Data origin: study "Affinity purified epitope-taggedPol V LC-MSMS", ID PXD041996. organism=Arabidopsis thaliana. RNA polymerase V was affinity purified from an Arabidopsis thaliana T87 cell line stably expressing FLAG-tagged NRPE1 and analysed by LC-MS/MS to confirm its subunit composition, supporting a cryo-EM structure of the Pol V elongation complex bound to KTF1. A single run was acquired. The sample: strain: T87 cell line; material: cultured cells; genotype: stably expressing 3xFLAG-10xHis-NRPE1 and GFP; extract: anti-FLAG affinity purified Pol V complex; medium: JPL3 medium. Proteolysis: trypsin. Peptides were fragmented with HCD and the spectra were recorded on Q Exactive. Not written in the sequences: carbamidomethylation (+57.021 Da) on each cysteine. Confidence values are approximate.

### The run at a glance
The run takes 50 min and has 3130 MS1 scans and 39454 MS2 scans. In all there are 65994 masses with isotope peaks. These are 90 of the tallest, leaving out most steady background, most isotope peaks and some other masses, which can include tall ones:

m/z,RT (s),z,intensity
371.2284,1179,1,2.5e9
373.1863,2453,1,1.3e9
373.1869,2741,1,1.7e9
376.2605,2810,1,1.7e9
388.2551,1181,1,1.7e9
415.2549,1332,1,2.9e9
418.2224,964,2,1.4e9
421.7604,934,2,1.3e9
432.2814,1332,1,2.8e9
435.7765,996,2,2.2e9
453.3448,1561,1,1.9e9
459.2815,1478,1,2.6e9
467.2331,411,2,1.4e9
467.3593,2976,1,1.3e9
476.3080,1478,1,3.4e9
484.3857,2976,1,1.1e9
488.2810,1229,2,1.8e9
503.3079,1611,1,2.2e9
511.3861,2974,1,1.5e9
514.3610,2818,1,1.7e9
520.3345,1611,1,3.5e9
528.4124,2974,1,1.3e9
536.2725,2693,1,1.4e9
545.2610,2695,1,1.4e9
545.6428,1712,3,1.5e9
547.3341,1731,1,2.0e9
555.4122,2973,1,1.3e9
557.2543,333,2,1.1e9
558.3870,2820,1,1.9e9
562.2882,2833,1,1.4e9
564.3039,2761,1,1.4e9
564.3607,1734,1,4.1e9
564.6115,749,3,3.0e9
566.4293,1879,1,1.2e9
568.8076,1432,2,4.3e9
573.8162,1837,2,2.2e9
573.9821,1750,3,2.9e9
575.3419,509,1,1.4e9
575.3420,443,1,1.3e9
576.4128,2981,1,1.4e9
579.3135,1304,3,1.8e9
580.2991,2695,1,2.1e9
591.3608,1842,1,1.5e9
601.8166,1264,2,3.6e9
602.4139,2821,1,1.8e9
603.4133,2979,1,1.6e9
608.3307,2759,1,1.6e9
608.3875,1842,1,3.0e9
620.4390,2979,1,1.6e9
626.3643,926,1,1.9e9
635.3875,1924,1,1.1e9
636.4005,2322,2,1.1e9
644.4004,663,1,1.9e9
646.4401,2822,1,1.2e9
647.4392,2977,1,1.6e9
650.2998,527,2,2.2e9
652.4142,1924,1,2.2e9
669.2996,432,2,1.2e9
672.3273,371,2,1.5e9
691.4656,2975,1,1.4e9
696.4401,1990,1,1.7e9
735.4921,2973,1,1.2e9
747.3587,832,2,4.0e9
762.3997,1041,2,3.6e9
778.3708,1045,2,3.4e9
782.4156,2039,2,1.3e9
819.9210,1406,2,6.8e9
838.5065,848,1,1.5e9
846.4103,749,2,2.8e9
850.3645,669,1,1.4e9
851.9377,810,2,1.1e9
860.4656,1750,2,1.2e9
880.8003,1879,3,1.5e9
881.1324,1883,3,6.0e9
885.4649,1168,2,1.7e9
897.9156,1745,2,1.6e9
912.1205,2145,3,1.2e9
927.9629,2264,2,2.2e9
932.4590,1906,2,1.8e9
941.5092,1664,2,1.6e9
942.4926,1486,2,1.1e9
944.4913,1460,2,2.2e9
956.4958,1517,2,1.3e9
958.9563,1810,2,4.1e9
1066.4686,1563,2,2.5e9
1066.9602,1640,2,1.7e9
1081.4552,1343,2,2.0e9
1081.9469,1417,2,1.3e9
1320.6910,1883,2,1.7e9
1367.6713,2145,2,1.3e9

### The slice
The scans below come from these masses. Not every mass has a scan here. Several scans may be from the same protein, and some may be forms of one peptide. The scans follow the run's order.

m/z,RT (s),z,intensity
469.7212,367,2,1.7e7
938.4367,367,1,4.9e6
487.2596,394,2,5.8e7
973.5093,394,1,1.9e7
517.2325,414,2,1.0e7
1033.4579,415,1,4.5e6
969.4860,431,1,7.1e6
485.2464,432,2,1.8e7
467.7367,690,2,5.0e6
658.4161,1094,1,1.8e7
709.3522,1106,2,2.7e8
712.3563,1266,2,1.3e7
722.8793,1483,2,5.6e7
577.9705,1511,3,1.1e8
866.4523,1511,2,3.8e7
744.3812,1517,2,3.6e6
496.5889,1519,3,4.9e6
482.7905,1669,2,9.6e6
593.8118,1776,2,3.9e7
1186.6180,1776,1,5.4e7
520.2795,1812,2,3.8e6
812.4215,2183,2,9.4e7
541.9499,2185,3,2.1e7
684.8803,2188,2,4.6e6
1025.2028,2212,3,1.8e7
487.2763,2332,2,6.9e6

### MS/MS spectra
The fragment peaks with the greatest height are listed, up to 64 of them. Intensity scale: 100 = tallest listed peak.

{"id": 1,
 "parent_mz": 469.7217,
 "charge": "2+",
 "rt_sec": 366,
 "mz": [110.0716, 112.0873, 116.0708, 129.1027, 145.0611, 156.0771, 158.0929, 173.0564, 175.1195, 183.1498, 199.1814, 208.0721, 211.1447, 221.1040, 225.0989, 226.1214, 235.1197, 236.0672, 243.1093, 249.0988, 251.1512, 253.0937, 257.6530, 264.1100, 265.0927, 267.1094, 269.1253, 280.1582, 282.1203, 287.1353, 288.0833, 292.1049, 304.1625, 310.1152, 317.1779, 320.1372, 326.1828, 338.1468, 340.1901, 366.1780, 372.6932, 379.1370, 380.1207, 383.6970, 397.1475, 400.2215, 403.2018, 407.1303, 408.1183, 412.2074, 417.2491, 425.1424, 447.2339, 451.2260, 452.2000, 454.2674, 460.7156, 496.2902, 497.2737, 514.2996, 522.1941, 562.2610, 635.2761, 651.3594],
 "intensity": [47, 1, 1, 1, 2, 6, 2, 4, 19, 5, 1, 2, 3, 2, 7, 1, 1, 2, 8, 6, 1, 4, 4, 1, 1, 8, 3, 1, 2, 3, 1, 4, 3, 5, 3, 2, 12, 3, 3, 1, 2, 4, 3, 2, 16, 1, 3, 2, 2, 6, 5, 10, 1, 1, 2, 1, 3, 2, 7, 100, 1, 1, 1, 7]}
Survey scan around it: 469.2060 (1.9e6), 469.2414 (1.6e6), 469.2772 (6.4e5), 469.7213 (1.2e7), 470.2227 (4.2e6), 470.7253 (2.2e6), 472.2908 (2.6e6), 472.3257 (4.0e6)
Assignments: 110.0716 [imm. H], 112.0873 [imm. R-NH3], 145.0611 [a2], 158.0929 [y1-NH3], 173.0564 [b2], 175.1195 [y1], 183.1498 [PI-CO internal], 211.1447 [PI internal], 225.0989 [DH-CO internal], 235.1197 [HP internal], 253.0937 [DH internal], 257.6530 [y4++], 287.1353 [y2-NH3], 288.0833 [b3], 304.1625 [y2], 310.1152 [GDH internal], 317.1779 [y5-H2O++], 326.1828 [y5++], 340.1901 [PIE internal], 383.6970 [y6++], 397.1475 [a4], 400.2215 [y3-NH3], 403.2018 [y7-H2O++], 407.1303 [b4-H2O], 412.2074 [y7++], 417.2491 [y3], 425.1424 [b4], 460.7156 [precursor-H2O++], 496.2902 [y4-H2O], 497.2737 [y4-NH3], 514.2996 [y4], 522.1941 [b5], 635.2761 [b6], 651.3594 [y5]
Best candidate: DGDHPIER (confidence 99%)

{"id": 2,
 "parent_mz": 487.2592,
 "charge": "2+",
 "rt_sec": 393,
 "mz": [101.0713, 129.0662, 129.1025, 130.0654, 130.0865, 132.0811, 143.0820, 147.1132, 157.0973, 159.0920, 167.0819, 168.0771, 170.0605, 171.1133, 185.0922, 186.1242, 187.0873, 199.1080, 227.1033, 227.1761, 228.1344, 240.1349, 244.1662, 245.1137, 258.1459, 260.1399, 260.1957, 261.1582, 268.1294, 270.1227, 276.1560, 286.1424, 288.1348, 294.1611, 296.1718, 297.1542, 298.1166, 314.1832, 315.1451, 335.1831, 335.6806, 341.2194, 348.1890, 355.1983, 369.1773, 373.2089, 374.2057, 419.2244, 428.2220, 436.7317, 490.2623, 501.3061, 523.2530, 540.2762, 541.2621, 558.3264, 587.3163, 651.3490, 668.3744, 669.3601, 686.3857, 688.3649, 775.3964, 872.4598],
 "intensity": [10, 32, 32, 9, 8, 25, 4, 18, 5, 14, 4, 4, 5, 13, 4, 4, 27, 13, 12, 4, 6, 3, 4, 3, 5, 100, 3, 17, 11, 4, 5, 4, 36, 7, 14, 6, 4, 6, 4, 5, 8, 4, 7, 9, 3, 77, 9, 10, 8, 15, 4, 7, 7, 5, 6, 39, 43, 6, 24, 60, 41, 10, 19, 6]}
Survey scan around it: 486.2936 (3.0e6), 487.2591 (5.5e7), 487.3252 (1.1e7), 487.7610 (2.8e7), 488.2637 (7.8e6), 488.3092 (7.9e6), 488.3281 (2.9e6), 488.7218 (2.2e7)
Assignments: 101.0713 [imm. Q], 129.1025 [y1-H2O], 130.0865 [y1-NH3], 147.1132 [y1], 159.0920 [imm. W], 186.1242 [GK internal], 199.1080 [PE-CO internal], 227.1033 [PE internal], 258.1459 [y2-H2O], 260.1399 [a2], 270.1227 [b2-H2O], 276.1560 [y2], 288.1348 [b2], 314.1832 [QGK internal], 315.1451 [WQ internal], 335.1831 [y6-NH3++], 355.1983 [y3-H2O], 373.2089 [y3], 428.2220 [y7-NH3++], 436.7317 [y7++], 501.3061 [y4], 558.3264 [y5], 668.3744 [y6-H2O], 669.3601 [y6-NH3], 686.3857 [y6], 872.4598 [y7]
Best candidate: TWQGKPEK (confidence 99%)

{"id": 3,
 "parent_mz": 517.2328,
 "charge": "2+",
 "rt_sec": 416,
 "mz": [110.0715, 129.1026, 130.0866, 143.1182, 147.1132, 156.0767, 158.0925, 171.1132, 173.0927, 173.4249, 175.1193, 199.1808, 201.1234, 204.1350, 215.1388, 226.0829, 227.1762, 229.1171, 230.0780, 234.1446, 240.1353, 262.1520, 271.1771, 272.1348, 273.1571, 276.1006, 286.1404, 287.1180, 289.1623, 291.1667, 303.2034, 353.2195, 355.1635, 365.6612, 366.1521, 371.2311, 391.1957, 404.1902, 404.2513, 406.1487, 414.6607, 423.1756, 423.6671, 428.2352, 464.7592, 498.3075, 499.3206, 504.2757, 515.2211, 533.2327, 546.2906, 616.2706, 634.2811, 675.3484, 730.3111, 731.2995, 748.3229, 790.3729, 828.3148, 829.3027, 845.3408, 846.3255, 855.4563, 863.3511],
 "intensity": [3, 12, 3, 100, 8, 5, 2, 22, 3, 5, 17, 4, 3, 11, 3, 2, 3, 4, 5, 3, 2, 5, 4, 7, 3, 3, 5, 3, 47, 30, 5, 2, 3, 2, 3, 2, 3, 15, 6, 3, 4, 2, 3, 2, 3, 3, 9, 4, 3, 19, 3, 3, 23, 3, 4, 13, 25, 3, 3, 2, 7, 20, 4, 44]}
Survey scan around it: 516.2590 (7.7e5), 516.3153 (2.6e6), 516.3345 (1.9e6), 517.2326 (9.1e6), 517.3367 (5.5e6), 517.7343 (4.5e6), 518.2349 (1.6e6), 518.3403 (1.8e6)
Assignments: 143.1182 [a2], 158.0925 [y1-NH3], 171.1132 [b2], 175.1193 [y1], 201.1234 [LD-CO internal], 229.1171 [LD internal], 230.0780 [DN internal], 272.1348 [y2-NH3], 286.1404 [b3], 289.1623 [y2], 365.6612 [y6-H2O++], 366.1521 [y6-NH3++], 404.1902 [y3], 423.1756 [y7-H2O++], 423.6671 [y7-NH3++], 515.2211 [y4-H2O], 533.2327 [y4], 616.2706 [y5-H2O], 634.2811 [y5], 730.3111 [y6-H2O], 731.2995 [y6-NH3], 748.3229 [y6], 845.3408 [y7-H2O], 846.3255 [y7-NH3], 863.3511 [y7]
Best candidate: GLDNTEDNR (confidence 99%)

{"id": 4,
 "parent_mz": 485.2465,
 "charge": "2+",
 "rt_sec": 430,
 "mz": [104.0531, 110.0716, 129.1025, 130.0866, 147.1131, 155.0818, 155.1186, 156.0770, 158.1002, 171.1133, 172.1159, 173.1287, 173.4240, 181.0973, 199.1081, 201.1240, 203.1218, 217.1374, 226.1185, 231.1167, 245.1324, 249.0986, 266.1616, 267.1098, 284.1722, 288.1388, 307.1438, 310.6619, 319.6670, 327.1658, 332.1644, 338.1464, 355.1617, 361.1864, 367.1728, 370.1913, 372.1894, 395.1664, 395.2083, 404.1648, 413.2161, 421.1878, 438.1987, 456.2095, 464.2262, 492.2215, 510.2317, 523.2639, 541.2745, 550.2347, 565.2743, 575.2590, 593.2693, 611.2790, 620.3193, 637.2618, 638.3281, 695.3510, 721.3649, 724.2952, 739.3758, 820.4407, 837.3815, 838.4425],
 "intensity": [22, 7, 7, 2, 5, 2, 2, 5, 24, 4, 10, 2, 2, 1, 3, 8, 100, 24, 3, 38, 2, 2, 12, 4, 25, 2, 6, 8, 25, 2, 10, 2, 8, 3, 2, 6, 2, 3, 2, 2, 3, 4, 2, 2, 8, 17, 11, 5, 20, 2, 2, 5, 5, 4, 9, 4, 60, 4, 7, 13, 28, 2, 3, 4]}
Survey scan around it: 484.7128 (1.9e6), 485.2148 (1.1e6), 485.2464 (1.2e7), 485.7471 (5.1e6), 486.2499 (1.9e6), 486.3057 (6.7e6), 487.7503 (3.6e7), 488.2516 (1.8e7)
Assignments: 104.0531 [imm. M], 110.0716 [imm. H], 129.1025 [y1-H2O], 130.0866 [y1-NH3], 147.1131 [y1], 155.0818 [PG internal], 171.1133 [TP-CO internal], 173.1287 [VT-CO internal], 181.0973 [TP-H2O internal], 199.1081 [TP internal], 201.1240 [VT internal], 203.1218 [a2], 226.1185 [PGA internal], 231.1167 [b2], 249.0986 [EH-H2O internal], 266.1616 [y2-H2O], 267.1098 [EH internal], 284.1722 [y2], 310.6619 [y6-H2O++], 319.6670 [y6++], 327.1658 [TPGA internal], 332.1644 [b3], 338.1464 [AEH internal], 355.1617 [PGAE internal], 361.1864 [y7-H2O++], 370.1913 [y7++], 395.1664 [GAEH internal], 395.2083 [y3-H2O], 413.2161 [y3], 492.2215 [PGAEH internal], 523.2639 [y5-H2O], 541.2745 [y5], 620.3193 [y6-H2O], 638.3281 [y6], 721.3649 [y7-H2O], 739.3758 [y7], 820.4407 [y8-H2O], 838.4425 [y8]
Best candidate: MVTPGAEHK (confidence 99%)

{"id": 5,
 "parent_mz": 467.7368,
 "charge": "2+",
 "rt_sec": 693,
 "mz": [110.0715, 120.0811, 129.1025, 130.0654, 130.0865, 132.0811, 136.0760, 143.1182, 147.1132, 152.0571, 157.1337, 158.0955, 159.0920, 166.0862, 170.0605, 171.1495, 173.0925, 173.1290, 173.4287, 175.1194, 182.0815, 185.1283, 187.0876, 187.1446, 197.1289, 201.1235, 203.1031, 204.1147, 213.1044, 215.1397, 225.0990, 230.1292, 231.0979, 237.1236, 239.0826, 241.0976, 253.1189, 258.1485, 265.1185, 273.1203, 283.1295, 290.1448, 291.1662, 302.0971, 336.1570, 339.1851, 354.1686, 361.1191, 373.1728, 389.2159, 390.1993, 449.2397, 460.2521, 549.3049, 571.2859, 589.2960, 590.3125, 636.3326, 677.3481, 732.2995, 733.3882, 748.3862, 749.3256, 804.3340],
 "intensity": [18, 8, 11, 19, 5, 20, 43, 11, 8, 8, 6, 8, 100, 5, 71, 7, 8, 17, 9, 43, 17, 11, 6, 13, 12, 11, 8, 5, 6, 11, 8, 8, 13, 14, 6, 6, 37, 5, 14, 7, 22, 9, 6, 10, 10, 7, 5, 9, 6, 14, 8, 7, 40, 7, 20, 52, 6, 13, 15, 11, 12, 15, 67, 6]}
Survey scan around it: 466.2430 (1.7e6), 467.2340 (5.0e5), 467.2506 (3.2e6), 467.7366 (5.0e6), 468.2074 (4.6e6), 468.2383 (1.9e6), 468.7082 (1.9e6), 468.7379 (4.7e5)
Assignments: 129.1025 [y1-H2O], 130.0865 [y1-NH3], 147.1132 [y1], 159.0920 [imm. W], 230.1292 [a2], 258.1485 [y2-H2O], 373.1728 [y3-NH3], 390.1993 [y3], 590.3125 [y5], 677.3481 [y6], 748.3862 [y7]
Best candidate: WASSLNEK (confidence 99%)

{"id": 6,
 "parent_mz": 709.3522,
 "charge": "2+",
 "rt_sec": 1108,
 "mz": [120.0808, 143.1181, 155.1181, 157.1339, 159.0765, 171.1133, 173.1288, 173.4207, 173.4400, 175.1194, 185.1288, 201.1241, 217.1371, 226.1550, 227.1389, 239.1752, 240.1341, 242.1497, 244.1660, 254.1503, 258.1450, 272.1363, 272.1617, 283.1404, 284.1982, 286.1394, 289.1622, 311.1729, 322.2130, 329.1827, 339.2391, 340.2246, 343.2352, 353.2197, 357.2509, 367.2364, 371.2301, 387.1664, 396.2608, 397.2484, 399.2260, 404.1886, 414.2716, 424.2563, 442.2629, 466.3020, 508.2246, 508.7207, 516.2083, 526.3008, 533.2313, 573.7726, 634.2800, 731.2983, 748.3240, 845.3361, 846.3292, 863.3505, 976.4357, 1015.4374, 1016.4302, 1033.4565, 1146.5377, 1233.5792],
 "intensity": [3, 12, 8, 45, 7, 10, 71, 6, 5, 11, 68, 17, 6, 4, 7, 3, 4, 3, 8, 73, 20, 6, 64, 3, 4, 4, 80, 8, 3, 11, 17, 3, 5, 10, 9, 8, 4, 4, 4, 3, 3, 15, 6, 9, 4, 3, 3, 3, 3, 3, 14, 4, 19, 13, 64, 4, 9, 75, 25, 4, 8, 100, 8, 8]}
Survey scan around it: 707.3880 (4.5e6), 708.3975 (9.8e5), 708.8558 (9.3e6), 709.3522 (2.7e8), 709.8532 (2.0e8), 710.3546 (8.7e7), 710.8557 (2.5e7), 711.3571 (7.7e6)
Against scan 3, this peptide measures about 384.24 Da heavier. Shared peaks include that scan's y1, y2, y3, y4, y5, y6 and y7.
Assignments: 143.1181 [IG-CO internal], 157.1339 [a2], 159.0765 [AS internal], 171.1133 [IG internal], 173.1288 [SI-CO internal], 175.1194 [y1], 185.1288 [b2], 201.1241 [SI internal], 240.1341 [SIG-H2O internal], 244.1660 [a3], 254.1503 [b3-H2O], 258.1450 [SIG internal], 272.1363 [y2-NH3], 272.1617 [b3], 284.1982 [IGL internal], 286.1394 [GLD internal], 289.1622 [y2], 329.1827 [ASIG internal], 367.2364 [b4-H2O], 371.2301 [SIGL internal], 387.1664 [y3-NH3], 399.2260 [IGLD internal], 404.1886 [y3], 414.2716 [a5], 424.2563 [b5-H2O], 442.2629 [b5], 508.2246 [y9-H2O++], 508.7207 [y9-NH3++], 516.2083 [y4-NH3], 533.2313 [y4], 573.7726 [y10++], 634.2800 [y5], 731.2983 [y6-NH3], 748.3240 [y6], 845.3361 [y7-H2O], 846.3292 [y7-NH3], 863.3505 [y7], 976.4357 [y8], 1015.4374 [y9-H2O], 1016.4302 [y9-NH3], 1033.4565 [y9], 1146.5377 [y10], 1233.5792 [y11]
Best candidate: LASIGLDNTEDNR (confidence 99%)

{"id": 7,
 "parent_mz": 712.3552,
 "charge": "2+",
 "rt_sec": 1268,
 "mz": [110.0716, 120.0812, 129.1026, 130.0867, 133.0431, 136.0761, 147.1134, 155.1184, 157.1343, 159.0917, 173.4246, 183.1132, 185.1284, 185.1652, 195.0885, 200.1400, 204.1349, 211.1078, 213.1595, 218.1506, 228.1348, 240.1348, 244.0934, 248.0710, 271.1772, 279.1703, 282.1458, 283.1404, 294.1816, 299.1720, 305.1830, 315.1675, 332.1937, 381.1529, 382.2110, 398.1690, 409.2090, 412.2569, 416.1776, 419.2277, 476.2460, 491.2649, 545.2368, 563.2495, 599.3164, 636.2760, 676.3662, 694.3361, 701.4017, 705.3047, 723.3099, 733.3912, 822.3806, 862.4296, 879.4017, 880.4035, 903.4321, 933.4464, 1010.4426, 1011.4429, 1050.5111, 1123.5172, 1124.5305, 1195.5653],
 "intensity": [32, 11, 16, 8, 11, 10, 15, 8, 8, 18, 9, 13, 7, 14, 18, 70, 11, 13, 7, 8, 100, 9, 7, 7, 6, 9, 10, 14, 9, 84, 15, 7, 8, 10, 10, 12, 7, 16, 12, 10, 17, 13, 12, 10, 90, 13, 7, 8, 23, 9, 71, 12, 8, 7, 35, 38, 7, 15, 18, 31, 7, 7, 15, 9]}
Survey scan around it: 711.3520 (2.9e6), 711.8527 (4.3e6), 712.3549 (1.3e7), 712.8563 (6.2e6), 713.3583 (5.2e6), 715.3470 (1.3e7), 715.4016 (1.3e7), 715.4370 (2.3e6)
Assignments: 110.0716 [imm. H], 129.1026 [y1-H2O], 130.0867 [y1-NH3], 147.1134 [y1], 159.0917 [imm. W], 195.0885 [b2], 200.1400 [y2-H2O], 218.1506 [y2], 244.0934 [GAD internal], 305.1830 [y3], 381.1529 [b4], 491.2649 [y4], 701.4017 [y6], 705.3047 [b7-H2O], 723.3099 [b7], 933.4464 [b9]
Best candidate: HGADLNDPLWSAK (confidence 50%) or HGADINDPLWSAK (confidence 50%)
Probable second peptide in the scan: NLALMGVSCGSQGK (2+, m/z 711.35): 204.1349 [y2], 228.1348 [b2], 299.1720 [b3], 332.1937 [y3], 412.2569 [b4], 419.2277 [y4], 476.2460 [y5], 636.2760 [y6], 822.3806 [y8], 879.4017 [y9], 1010.4426 [y10]

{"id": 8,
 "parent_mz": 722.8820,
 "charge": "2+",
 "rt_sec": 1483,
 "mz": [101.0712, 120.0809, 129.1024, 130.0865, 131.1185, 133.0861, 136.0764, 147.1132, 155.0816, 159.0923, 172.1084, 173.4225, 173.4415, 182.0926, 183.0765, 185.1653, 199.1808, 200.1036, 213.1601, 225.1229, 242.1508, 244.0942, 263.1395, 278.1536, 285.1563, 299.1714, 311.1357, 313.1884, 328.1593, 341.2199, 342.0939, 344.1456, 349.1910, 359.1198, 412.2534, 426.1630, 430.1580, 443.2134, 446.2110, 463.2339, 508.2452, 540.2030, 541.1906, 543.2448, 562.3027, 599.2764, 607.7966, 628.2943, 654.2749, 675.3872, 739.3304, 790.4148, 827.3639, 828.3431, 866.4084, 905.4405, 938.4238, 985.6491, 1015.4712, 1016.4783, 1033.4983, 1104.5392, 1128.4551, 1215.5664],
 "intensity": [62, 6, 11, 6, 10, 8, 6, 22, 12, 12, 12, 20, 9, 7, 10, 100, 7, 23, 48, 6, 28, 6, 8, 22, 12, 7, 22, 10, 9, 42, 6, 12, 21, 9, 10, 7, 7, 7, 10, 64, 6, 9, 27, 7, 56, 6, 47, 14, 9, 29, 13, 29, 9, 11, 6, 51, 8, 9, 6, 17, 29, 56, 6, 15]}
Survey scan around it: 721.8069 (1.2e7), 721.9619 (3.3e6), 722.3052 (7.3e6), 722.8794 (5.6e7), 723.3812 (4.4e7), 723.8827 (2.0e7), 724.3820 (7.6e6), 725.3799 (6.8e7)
Assignments: 101.0712 [imm. Q], 129.1024 [y1-H2O], 130.0865 [y1-NH3], 147.1132 [y1], 172.1084 [QA-CO internal], 185.1653 [a2], 200.1036 [QA internal], 213.1601 [b2], 242.1508 [LQ internal], 244.0942 [QD internal], 278.1536 [y2], 285.1563 [VNA internal], 313.1884 [LQA internal], 328.1593 [QAQ internal], 341.2199 [b3], 344.1456 [DDI internal], 349.1910 [y3], 359.1198 [QDD internal], 412.2534 [b4], 430.1580 [AQDD internal], 443.2134 [DDIV internal], 446.2110 [y4-NH3], 463.2339 [y4], 508.2452 [y9-H2O++], 562.3027 [y5], 607.7966 [y11-H2O++], 675.3872 [y6], 790.4148 [y7], 905.4405 [y8], 1016.4783 [y9-NH3], 1033.4983 [y9], 1104.5392 [y10], 1215.5664 [y11-NH3]
Best candidate: VLQAQDDIVNAMK (confidence 99%)

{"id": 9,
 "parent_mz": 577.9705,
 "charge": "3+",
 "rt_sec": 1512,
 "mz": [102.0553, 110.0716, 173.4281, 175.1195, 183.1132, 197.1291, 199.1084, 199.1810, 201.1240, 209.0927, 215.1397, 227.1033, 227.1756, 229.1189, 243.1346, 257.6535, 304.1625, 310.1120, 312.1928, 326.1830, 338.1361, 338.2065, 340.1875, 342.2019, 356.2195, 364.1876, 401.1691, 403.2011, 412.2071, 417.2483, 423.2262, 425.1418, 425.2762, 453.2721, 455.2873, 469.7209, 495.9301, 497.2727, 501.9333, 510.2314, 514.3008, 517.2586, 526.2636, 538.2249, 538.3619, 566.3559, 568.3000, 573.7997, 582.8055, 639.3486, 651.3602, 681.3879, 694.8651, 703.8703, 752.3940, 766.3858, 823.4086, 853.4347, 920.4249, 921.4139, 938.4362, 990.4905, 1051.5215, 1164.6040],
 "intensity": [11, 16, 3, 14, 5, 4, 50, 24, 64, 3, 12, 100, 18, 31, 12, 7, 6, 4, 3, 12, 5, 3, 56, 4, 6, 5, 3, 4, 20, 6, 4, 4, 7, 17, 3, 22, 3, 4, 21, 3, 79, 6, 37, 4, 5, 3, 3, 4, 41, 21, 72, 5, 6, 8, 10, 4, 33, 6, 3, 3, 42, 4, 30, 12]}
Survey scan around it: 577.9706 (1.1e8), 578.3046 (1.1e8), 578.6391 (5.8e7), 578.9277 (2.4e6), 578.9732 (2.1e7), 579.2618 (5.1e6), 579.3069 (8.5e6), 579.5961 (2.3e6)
Against scan 1, the neutral mass is about 793.46 Da heavier. Shared peaks include scan 1's y1, y2, y3, y4, y4++, y5, y5++ and y7++.
Assignments: 102.0553 [imm. E], 110.0716 [imm. H], 175.1195 [y1], 199.1084 [EP-CO internal], 199.1810 [IL-CO internal], 201.1240 [a2], 209.0927 [EP-H2O internal], 215.1397 [EI-CO internal], 227.1033 [EP internal], 227.1756 [IL internal], 229.1189 [b2], 243.1346 [EI internal], 257.6535 [y4++], 304.1625 [y2], 326.1830 [y5++], 338.2065 [EIL-H2O internal], 340.1875 [PEI internal], 342.2019 [LLD internal], 356.2195 [EIL internal], 401.1691 [LDGD internal], 403.2011 [y7-H2O++], 412.2071 [y7++], 417.2483 [y3], 425.1418 [DGDH internal], 453.2721 [PEIL internal], 455.2873 [ILLD internal], 469.7209 [y8++], 497.2727 [y4-NH3], 501.9333 [y13+++], 514.3008 [y4], 517.2586 [y9-H2O++], 526.2636 [y9++], 566.3559 [PEILL internal], 568.3000 [b5], 573.7997 [y10-H2O++], 582.8055 [y10++], 639.3486 [y11++], 651.3602 [y5], 681.3879 [b6], 694.8651 [y12-H2O++], 703.8703 [y12++], 752.3940 [y13++], 766.3858 [y6], 823.4086 [y7], 920.4249 [y8-H2O], 921.4139 [y8-NH3], 938.4362 [y8], 1051.5215 [y9], 1164.6040 [y10]
Best candidate: VEPEILLDGDHPIER (confidence 99%)

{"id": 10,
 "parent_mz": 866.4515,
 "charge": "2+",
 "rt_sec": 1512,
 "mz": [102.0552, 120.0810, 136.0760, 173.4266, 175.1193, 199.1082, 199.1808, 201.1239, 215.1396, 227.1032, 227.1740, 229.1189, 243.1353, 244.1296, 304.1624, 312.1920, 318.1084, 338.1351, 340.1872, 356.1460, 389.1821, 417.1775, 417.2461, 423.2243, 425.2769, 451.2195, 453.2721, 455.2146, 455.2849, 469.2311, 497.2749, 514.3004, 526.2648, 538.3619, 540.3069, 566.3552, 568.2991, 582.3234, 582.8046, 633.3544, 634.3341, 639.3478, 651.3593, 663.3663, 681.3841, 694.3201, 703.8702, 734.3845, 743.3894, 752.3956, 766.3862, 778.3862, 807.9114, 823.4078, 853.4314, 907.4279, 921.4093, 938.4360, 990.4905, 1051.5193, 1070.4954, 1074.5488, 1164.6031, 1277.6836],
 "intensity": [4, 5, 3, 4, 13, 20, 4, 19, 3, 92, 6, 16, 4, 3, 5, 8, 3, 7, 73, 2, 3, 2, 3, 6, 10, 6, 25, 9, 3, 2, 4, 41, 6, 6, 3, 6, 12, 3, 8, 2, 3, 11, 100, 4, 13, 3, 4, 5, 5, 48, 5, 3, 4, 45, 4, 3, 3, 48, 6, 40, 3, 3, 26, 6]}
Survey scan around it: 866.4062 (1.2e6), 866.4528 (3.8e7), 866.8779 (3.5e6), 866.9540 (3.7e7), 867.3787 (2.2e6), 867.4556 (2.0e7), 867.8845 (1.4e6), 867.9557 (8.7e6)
Same neutral mass as scan 9, at another charge and at about the same time. Recurring here: that scan's y8, y9, y9++, y10, y10++, y11++, y12++ and y13++.
Assignments: 102.0552 [imm. E], 175.1193 [y1], 199.1082 [EP-CO internal], 199.1808 [IL-CO internal], 201.1239 [a2], 215.1396 [EI-CO internal], 227.1032 [EP internal], 227.1740 [IL internal], 229.1189 [b2], 243.1353 [EI internal], 304.1624 [y2], 338.1351 [EPE-H2O internal], 340.1872 [PEI internal], 356.1460 [EPE internal], 417.2461 [y3], 453.2721 [PEIL internal], 455.2146 [b4], 455.2849 [ILLD internal], 469.2311 [EPEI internal], 497.2749 [y4-NH3], 514.3004 [y4], 526.2648 [y9++], 540.3069 [a5], 566.3552 [PEILL internal], 568.2991 [b5], 582.8046 [y10++], 633.3544 [y5-H2O], 634.3341 [y5-NH3], 639.3478 [y11++], 651.3593 [y5], 663.3663 [b6-H2O], 681.3841 [b6], 703.8702 [y12++], 743.3894 [y13-H2O++], 752.3956 [y13++], 766.3862 [y6], 807.9114 [y14-H2O++], 823.4078 [y7], 921.4093 [y8-NH3], 938.4360 [y8], 1051.5193 [y9], 1164.6031 [y10], 1277.6836 [y11]
Best candidate: VEPEILLDGDHPIER (confidence 99%)

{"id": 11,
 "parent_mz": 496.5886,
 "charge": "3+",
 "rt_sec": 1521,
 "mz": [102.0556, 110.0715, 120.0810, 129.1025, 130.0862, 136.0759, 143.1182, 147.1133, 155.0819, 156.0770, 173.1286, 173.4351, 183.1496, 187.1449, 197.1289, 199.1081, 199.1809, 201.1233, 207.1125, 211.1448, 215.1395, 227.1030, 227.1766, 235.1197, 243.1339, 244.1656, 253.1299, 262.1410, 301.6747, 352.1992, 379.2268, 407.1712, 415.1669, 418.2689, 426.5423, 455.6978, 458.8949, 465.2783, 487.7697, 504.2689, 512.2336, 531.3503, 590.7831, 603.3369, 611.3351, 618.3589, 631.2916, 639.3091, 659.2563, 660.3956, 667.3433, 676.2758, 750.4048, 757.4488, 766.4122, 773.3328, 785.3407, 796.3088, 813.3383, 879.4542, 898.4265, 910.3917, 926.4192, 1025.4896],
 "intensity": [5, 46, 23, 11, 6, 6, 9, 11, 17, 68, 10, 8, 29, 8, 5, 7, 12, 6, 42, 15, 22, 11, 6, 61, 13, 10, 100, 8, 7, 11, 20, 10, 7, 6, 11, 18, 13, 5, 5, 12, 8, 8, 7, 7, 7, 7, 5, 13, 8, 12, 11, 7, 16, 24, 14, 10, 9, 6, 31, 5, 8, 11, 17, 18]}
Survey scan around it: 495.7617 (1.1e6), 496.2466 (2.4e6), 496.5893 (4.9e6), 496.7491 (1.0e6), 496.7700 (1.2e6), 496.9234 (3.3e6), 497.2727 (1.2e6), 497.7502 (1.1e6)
Assignments: 102.0556 [imm. E], 110.0715 [imm. H], 120.0810 [imm. F], 156.0770 [y1], 183.1496 [a2], 211.1448 [b2], 235.1197 [y2-H2O], 253.1299 [y2], 301.6747 [y5++], 352.1992 [y3], 415.1669 [PGME internal], 426.5423 [y11+++], 458.8949 [y12+++], 465.2783 [y4], 590.7831 [y10++], 639.3091 [y11++], 676.2758 [PGMEFN internal]
Best candidate: IPPGMEFNHIVPH (confidence 99%)

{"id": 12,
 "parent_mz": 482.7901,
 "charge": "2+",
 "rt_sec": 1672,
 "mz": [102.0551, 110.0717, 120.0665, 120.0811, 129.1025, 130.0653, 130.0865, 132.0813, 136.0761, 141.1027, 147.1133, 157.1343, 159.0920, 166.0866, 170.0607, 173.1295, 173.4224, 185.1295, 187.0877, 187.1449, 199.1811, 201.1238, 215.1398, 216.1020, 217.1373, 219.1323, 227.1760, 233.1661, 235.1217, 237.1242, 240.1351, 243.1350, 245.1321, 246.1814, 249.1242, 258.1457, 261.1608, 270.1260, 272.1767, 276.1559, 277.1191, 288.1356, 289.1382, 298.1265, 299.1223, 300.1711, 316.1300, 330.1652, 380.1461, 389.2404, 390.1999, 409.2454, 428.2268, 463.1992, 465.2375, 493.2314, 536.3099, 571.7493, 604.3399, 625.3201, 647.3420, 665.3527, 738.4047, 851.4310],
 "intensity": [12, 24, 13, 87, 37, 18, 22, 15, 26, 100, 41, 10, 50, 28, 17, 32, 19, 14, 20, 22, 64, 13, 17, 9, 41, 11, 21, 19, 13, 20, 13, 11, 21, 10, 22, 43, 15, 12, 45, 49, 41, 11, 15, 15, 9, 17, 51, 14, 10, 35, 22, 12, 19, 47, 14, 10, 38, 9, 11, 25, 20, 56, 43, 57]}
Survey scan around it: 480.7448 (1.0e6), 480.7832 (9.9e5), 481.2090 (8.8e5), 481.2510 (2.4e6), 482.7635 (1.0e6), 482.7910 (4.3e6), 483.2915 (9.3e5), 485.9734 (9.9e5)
Assignments: 129.1025 [y1-H2O], 130.0865 [y1-NH3], 136.0761 [imm. Y], 147.1133 [y1], 199.1811 [a2], 227.1760 [b2], 246.1814 [y2], 409.2454 [y3], 625.3201 [y5], 738.4047 [y6]
Best candidate: LLLTDYVK (confidence 95%)

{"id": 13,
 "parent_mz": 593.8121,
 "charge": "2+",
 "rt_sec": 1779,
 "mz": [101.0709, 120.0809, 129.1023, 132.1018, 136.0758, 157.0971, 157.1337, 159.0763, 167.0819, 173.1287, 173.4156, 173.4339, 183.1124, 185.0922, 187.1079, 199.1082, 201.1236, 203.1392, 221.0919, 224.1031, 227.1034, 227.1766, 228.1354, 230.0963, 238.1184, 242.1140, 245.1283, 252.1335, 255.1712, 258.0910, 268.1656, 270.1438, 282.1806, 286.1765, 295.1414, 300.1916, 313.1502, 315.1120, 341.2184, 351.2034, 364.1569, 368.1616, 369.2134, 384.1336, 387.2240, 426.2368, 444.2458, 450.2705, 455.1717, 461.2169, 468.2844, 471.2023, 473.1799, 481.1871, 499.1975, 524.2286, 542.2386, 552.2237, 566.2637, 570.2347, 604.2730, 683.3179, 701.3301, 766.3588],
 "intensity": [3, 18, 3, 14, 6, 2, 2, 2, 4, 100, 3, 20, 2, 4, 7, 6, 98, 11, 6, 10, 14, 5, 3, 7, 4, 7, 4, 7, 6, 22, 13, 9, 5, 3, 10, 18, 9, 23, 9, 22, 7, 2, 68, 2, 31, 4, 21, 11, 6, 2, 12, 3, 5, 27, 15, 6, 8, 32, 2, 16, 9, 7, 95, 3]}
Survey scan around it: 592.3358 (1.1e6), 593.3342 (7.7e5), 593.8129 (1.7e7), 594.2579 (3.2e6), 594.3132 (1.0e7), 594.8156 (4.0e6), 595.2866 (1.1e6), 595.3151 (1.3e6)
Assignments: 132.1018 [y1], 157.0971 [PS-CO internal], 159.0763 [SA internal], 167.0819 [PS-H2O internal], 173.1287 [a2], 183.1124 [b2-H2O], 185.0922 [PS internal], 187.1079 [VS internal], 201.1236 [b2], 203.1392 [y2], 224.1031 [GPS-H2O internal], 230.0963 [PC-CO internal], 242.1140 [GPS internal], 258.0910 [PC internal], 268.1656 [VVS-H2O internal], 282.1806 [b3-H2O], 286.1765 [VVS internal], 300.1916 [b3], 313.1502 [GPSA internal], 315.1120 [PCG internal], 369.2134 [b4-H2O], 387.2240 [b4], 426.2368 [y5-H2O], 444.2458 [y5], 468.2844 [b5-H2O], 499.1975 [PCGPS internal], 570.2347 [PCGPSA internal], 604.2730 [y6], 683.3179 [y7-H2O], 701.3301 [y7]
Best candidate: TVVSVPCGPSAL (confidence 95%)

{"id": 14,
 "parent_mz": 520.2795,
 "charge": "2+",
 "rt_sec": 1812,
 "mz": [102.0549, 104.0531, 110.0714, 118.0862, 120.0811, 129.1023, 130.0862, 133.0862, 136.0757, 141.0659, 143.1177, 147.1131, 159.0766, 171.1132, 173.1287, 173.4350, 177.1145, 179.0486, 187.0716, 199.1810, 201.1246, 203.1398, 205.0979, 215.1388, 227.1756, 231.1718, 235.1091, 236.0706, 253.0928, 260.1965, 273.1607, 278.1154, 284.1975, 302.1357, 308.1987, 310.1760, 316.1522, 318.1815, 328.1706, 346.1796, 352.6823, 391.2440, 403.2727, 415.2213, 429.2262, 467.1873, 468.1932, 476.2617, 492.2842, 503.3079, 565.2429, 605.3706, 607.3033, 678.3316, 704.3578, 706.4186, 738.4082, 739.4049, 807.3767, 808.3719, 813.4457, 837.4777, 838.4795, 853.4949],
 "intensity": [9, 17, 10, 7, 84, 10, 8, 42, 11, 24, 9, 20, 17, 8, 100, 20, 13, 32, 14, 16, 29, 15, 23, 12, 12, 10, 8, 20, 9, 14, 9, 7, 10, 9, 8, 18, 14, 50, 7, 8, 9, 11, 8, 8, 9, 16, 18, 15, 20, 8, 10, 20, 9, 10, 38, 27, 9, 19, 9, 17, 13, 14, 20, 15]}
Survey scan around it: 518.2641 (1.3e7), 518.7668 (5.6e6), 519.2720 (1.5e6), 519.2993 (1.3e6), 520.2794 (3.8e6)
Assignments: 104.0531 [imm. M], 120.0811 [imm. F], 129.1023 [y1-H2O], 130.0862 [y1-NH3], 147.1131 [y1], 159.0766 [a2], 187.0716 [b2], 260.1965 [y2], 328.1706 [LTM-H2O internal], 346.1796 [LTM internal], 391.2440 [y3], 492.2842 [y4], 605.3706 [y5], 706.4186 [y6], 853.4949 [y7]
Best candidate: ADFTLTMLK (confidence 99%)

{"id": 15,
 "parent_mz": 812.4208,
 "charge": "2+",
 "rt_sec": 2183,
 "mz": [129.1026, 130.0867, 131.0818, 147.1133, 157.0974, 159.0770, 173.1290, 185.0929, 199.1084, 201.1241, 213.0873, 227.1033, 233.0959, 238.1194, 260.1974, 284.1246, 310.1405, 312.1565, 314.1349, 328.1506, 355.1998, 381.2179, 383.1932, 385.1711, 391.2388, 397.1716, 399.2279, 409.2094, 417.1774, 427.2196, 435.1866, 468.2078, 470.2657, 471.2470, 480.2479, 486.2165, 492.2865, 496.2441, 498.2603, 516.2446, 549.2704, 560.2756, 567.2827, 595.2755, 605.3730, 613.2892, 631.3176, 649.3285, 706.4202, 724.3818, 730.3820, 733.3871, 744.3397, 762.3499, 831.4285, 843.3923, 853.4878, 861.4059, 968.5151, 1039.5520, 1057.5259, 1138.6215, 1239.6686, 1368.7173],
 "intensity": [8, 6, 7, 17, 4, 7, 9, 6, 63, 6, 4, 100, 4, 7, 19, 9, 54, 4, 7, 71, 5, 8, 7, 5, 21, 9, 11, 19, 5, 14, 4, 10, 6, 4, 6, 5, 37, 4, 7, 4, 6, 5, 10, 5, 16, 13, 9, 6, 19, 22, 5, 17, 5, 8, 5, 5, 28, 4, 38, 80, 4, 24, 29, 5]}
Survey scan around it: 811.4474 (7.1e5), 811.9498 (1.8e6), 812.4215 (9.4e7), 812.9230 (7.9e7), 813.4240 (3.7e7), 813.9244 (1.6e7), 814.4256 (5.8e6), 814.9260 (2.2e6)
Relative to scan 14, this peptide measures about 584.28 Da heavier. Shared peaks include scan 14's y1, y2, y3, y4, y5, y6 and y7.
Assignments: 129.1026 [y1-H2O], 130.0867 [y1-NH3], 131.0818 [a2], 147.1133 [y1], 157.0974 [SP-CO internal], 159.0770 [b2], 173.1290 [TV-CO internal], 185.0929 [SP internal], 199.1084 [PE-CO internal], 201.1241 [TV internal], 227.1033 [PE internal], 233.0959 [TM internal], 238.1194 [b3-H2O], 260.1974 [y2], 310.1405 [PET-H2O internal], 314.1349 [SPE internal], 328.1506 [PET internal], 385.1711 [b4], 391.2388 [y3], 427.2196 [PETV internal], 435.1866 [ADFT internal], 468.2078 [b5-H2O], 486.2165 [b5], 492.2865 [y4], 498.2603 [PETVA internal], 567.2827 [b6-H2O], 605.3730 [y5], 613.2892 [PETVAD internal], 706.4202 [y6], 724.3818 [y13-H2O++], 733.3871 [y13++], 853.4878 [y7], 968.5151 [y8], 1039.5520 [y9], 1138.6215 [y10], 1239.6686 [y11], 1368.7173 [y12]
Best candidate: ASPETVADFTLTMLK (confidence 99%)

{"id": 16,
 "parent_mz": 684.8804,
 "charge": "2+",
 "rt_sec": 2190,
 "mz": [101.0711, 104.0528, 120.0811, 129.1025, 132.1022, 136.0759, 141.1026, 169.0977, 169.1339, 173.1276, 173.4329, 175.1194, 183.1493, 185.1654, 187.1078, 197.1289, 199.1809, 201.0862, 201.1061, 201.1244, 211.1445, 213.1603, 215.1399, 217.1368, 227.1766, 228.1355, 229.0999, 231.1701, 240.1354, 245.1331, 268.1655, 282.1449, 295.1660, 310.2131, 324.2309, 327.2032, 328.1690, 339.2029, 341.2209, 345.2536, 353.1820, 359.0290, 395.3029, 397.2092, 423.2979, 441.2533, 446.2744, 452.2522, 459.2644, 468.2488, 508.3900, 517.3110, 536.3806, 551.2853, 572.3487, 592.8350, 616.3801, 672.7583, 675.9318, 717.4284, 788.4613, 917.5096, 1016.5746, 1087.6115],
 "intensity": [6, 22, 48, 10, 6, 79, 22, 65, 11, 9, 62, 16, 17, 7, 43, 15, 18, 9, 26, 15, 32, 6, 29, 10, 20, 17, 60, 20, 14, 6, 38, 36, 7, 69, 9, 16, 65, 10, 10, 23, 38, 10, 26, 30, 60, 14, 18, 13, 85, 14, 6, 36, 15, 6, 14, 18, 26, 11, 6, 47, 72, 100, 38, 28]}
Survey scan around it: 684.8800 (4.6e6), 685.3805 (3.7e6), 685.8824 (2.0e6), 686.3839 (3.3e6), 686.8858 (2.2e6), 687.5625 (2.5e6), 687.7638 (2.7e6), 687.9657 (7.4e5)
Assignments: 175.1194 [y1], 240.1354 [APA internal], 268.1655 [PAV internal], 282.1449 [b3], 339.2029 [APAV internal], 353.1820 [b4], 397.2092 [PAVE internal], 446.2744 [y4], 452.2522 [b5], 459.2644 [y9++], 468.2488 [PAVEA internal], 517.3110 [y5], 592.8350 [y12++], 616.3801 [y6], 717.4284 [y7], 788.4613 [y8], 917.5096 [y9], 1016.5746 [y10], 1087.6115 [y11]
Best candidate: (+42.01)-AAPAVEATVASALR (confidence 99%)

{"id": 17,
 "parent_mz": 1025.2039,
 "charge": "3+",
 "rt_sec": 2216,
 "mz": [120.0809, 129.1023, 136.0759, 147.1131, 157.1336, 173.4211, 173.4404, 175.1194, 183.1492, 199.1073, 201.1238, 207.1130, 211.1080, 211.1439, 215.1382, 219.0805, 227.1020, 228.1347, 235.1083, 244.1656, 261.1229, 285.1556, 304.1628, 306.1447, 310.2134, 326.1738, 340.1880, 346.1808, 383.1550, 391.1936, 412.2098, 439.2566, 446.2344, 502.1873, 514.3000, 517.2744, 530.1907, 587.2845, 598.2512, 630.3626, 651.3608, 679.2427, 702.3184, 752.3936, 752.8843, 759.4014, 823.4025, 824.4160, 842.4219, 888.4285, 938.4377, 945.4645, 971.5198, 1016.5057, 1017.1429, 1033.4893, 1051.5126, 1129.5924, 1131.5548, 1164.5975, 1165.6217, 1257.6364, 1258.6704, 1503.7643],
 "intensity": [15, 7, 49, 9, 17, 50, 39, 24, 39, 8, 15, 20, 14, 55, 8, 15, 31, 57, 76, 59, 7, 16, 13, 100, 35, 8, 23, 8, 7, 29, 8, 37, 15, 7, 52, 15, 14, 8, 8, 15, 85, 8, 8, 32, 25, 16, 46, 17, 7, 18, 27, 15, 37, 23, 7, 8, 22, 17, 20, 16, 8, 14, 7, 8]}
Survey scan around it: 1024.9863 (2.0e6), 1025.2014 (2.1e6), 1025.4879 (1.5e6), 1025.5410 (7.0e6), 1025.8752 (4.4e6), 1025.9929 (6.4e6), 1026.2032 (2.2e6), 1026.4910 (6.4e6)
Compared with scan 9, this peptide measures about 1341.70 Da heavier. Shared peaks include scan 9's y4, y5, y7, y7++, y8, y9, y10 and y13++.
Assignments: 136.0759 [imm. Y], 175.1194 [y1], 183.1492 [PI-CO internal], 199.1073 [EP-CO internal], 201.1238 [IS internal], 207.1130 [a2], 211.1439 [PI internal], 227.1020 [EP internal], 235.1083 [b2], 285.1556 [NGL internal], 304.1628 [y2], 306.1447 [b3], 310.2134 [LVP internal], 326.1738 [VEP internal], 340.1880 [PEI internal], 412.2098 [y7++], 439.2566 [PIVE internal], 514.3000 [y4], 651.3608 [y5], 752.3936 [y13++], 823.4025 [y7], 938.4377 [y8], 971.5198 [y17++], 1033.4893 [b10], 1051.5126 [y9], 1164.5975 [y10], 1503.7643 [y13]
Best candidate: YAAISQDNGLVPIVEPEILLDGDHPIER (confidence 90%)

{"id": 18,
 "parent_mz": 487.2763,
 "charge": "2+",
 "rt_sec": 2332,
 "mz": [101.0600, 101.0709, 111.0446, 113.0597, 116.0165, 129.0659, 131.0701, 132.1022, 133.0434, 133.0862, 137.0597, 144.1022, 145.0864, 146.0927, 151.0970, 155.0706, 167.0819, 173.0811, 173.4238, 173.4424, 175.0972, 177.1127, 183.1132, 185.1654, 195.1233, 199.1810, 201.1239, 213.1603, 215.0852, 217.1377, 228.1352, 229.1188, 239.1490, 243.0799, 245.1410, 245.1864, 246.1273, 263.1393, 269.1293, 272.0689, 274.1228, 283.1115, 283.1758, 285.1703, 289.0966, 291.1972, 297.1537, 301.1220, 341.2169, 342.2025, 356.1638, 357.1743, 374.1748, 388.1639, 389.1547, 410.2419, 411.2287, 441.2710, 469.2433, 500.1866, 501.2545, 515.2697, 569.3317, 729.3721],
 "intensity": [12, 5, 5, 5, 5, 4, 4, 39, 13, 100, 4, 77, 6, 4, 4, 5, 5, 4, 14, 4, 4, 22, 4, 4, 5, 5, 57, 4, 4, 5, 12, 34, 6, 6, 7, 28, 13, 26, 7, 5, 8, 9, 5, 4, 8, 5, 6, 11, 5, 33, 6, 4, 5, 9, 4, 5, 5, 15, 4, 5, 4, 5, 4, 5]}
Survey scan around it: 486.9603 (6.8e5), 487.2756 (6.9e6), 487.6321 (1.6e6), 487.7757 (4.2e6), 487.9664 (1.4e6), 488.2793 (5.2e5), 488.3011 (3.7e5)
Assignments: 101.0709 [imm. Q], 132.1022 [y1], 133.0434 [imm. C(cam)], 201.1239 [a2], 229.1188 [b2], 245.1864 [y2], 341.2169 [IVQ internal], 342.2025 [b3], 388.1639 [VQC internal], 441.2710 [b4], 515.2697 [y4-H2O], 569.3317 [b5]
Best candidate: DLIVQCLL (confidence 99%)

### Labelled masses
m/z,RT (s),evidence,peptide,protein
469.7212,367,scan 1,DGDHPIER,FBA3
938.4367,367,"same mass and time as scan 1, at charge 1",DGDHPIER,FBA3
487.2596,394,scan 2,TWQGKPEK,FBA3
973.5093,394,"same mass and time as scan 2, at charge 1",TWQGKPEK,FBA3
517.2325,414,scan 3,GLDNTEDNR,FBA3
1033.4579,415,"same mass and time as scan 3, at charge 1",GLDNTEDNR,FBA3
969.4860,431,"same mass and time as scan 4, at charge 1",MVTPGAEHK,FBA3
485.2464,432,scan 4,MVTPGAEHK,FBA3
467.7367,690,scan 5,WASSLNEK,SPS1
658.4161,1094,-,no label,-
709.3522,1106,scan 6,LASIGLDNTEDNR,FBA3
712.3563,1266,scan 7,HGADLNDPLWSAK (I or L uncertain),HMT-2 (or a close relative)
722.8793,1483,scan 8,VLQAQDDIVNAMK,VHA-E1 (or a close relative)
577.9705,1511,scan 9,VEPEILLDGDHPIER,FBA3
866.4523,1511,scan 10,VEPEILLDGDHPIER,FBA3
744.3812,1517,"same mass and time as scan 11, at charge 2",IPPGMEFNHIVPH,SPS1
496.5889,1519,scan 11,IPPGMEFNHIVPH,SPS1
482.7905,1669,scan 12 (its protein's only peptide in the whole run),LLLTDYVK,CPSF73-I (rests on one peptide)
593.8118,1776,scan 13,TVVSVPCGPSAL,FBA3
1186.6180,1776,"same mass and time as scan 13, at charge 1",TVVSVPCGPSAL,FBA3
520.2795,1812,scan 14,ADFTLTMLK,FBA3
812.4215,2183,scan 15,ASPETVADFTLTMLK,FBA3
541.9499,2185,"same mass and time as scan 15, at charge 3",ASPETVADFTLTMLK,FBA3
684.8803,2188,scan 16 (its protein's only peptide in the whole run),(+42.01)-AAPAVEATVASALR,F10M23.200 (rests on one peptide)
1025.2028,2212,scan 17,YAAISQDNGLVPIVEPEILLDGDHPIER,FBA3
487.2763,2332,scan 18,DLIVQCLL,VHA-E1 (or a close relative)

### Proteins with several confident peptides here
- Scans 1, 2, 3, 4, 6, 9, 10, 13, 14, 15 and 17: 10 peptides of Fructose-bisphosphate aldolase 3, chloroplastic (FBA3, Q9ZU52). These scans cover residues 76-88, 181-192, 204-231, 263-271, 274-288 and 341-348 of its 391 residues.
- Scans 5 and 11: 2 peptides of Sucrose-phosphate synthase 1 (SPS1, Q94BT0). These scans cover residues 430-442 and 876-883 of its 1043 residues.
- Scans 8 and 18: 2 peptides of V-type proton ATPase subunit E1 (VHA-E1, Q39258). These scans cover residues 81-93 and 116-123 of its 230 residues. Each could also come from a close relative.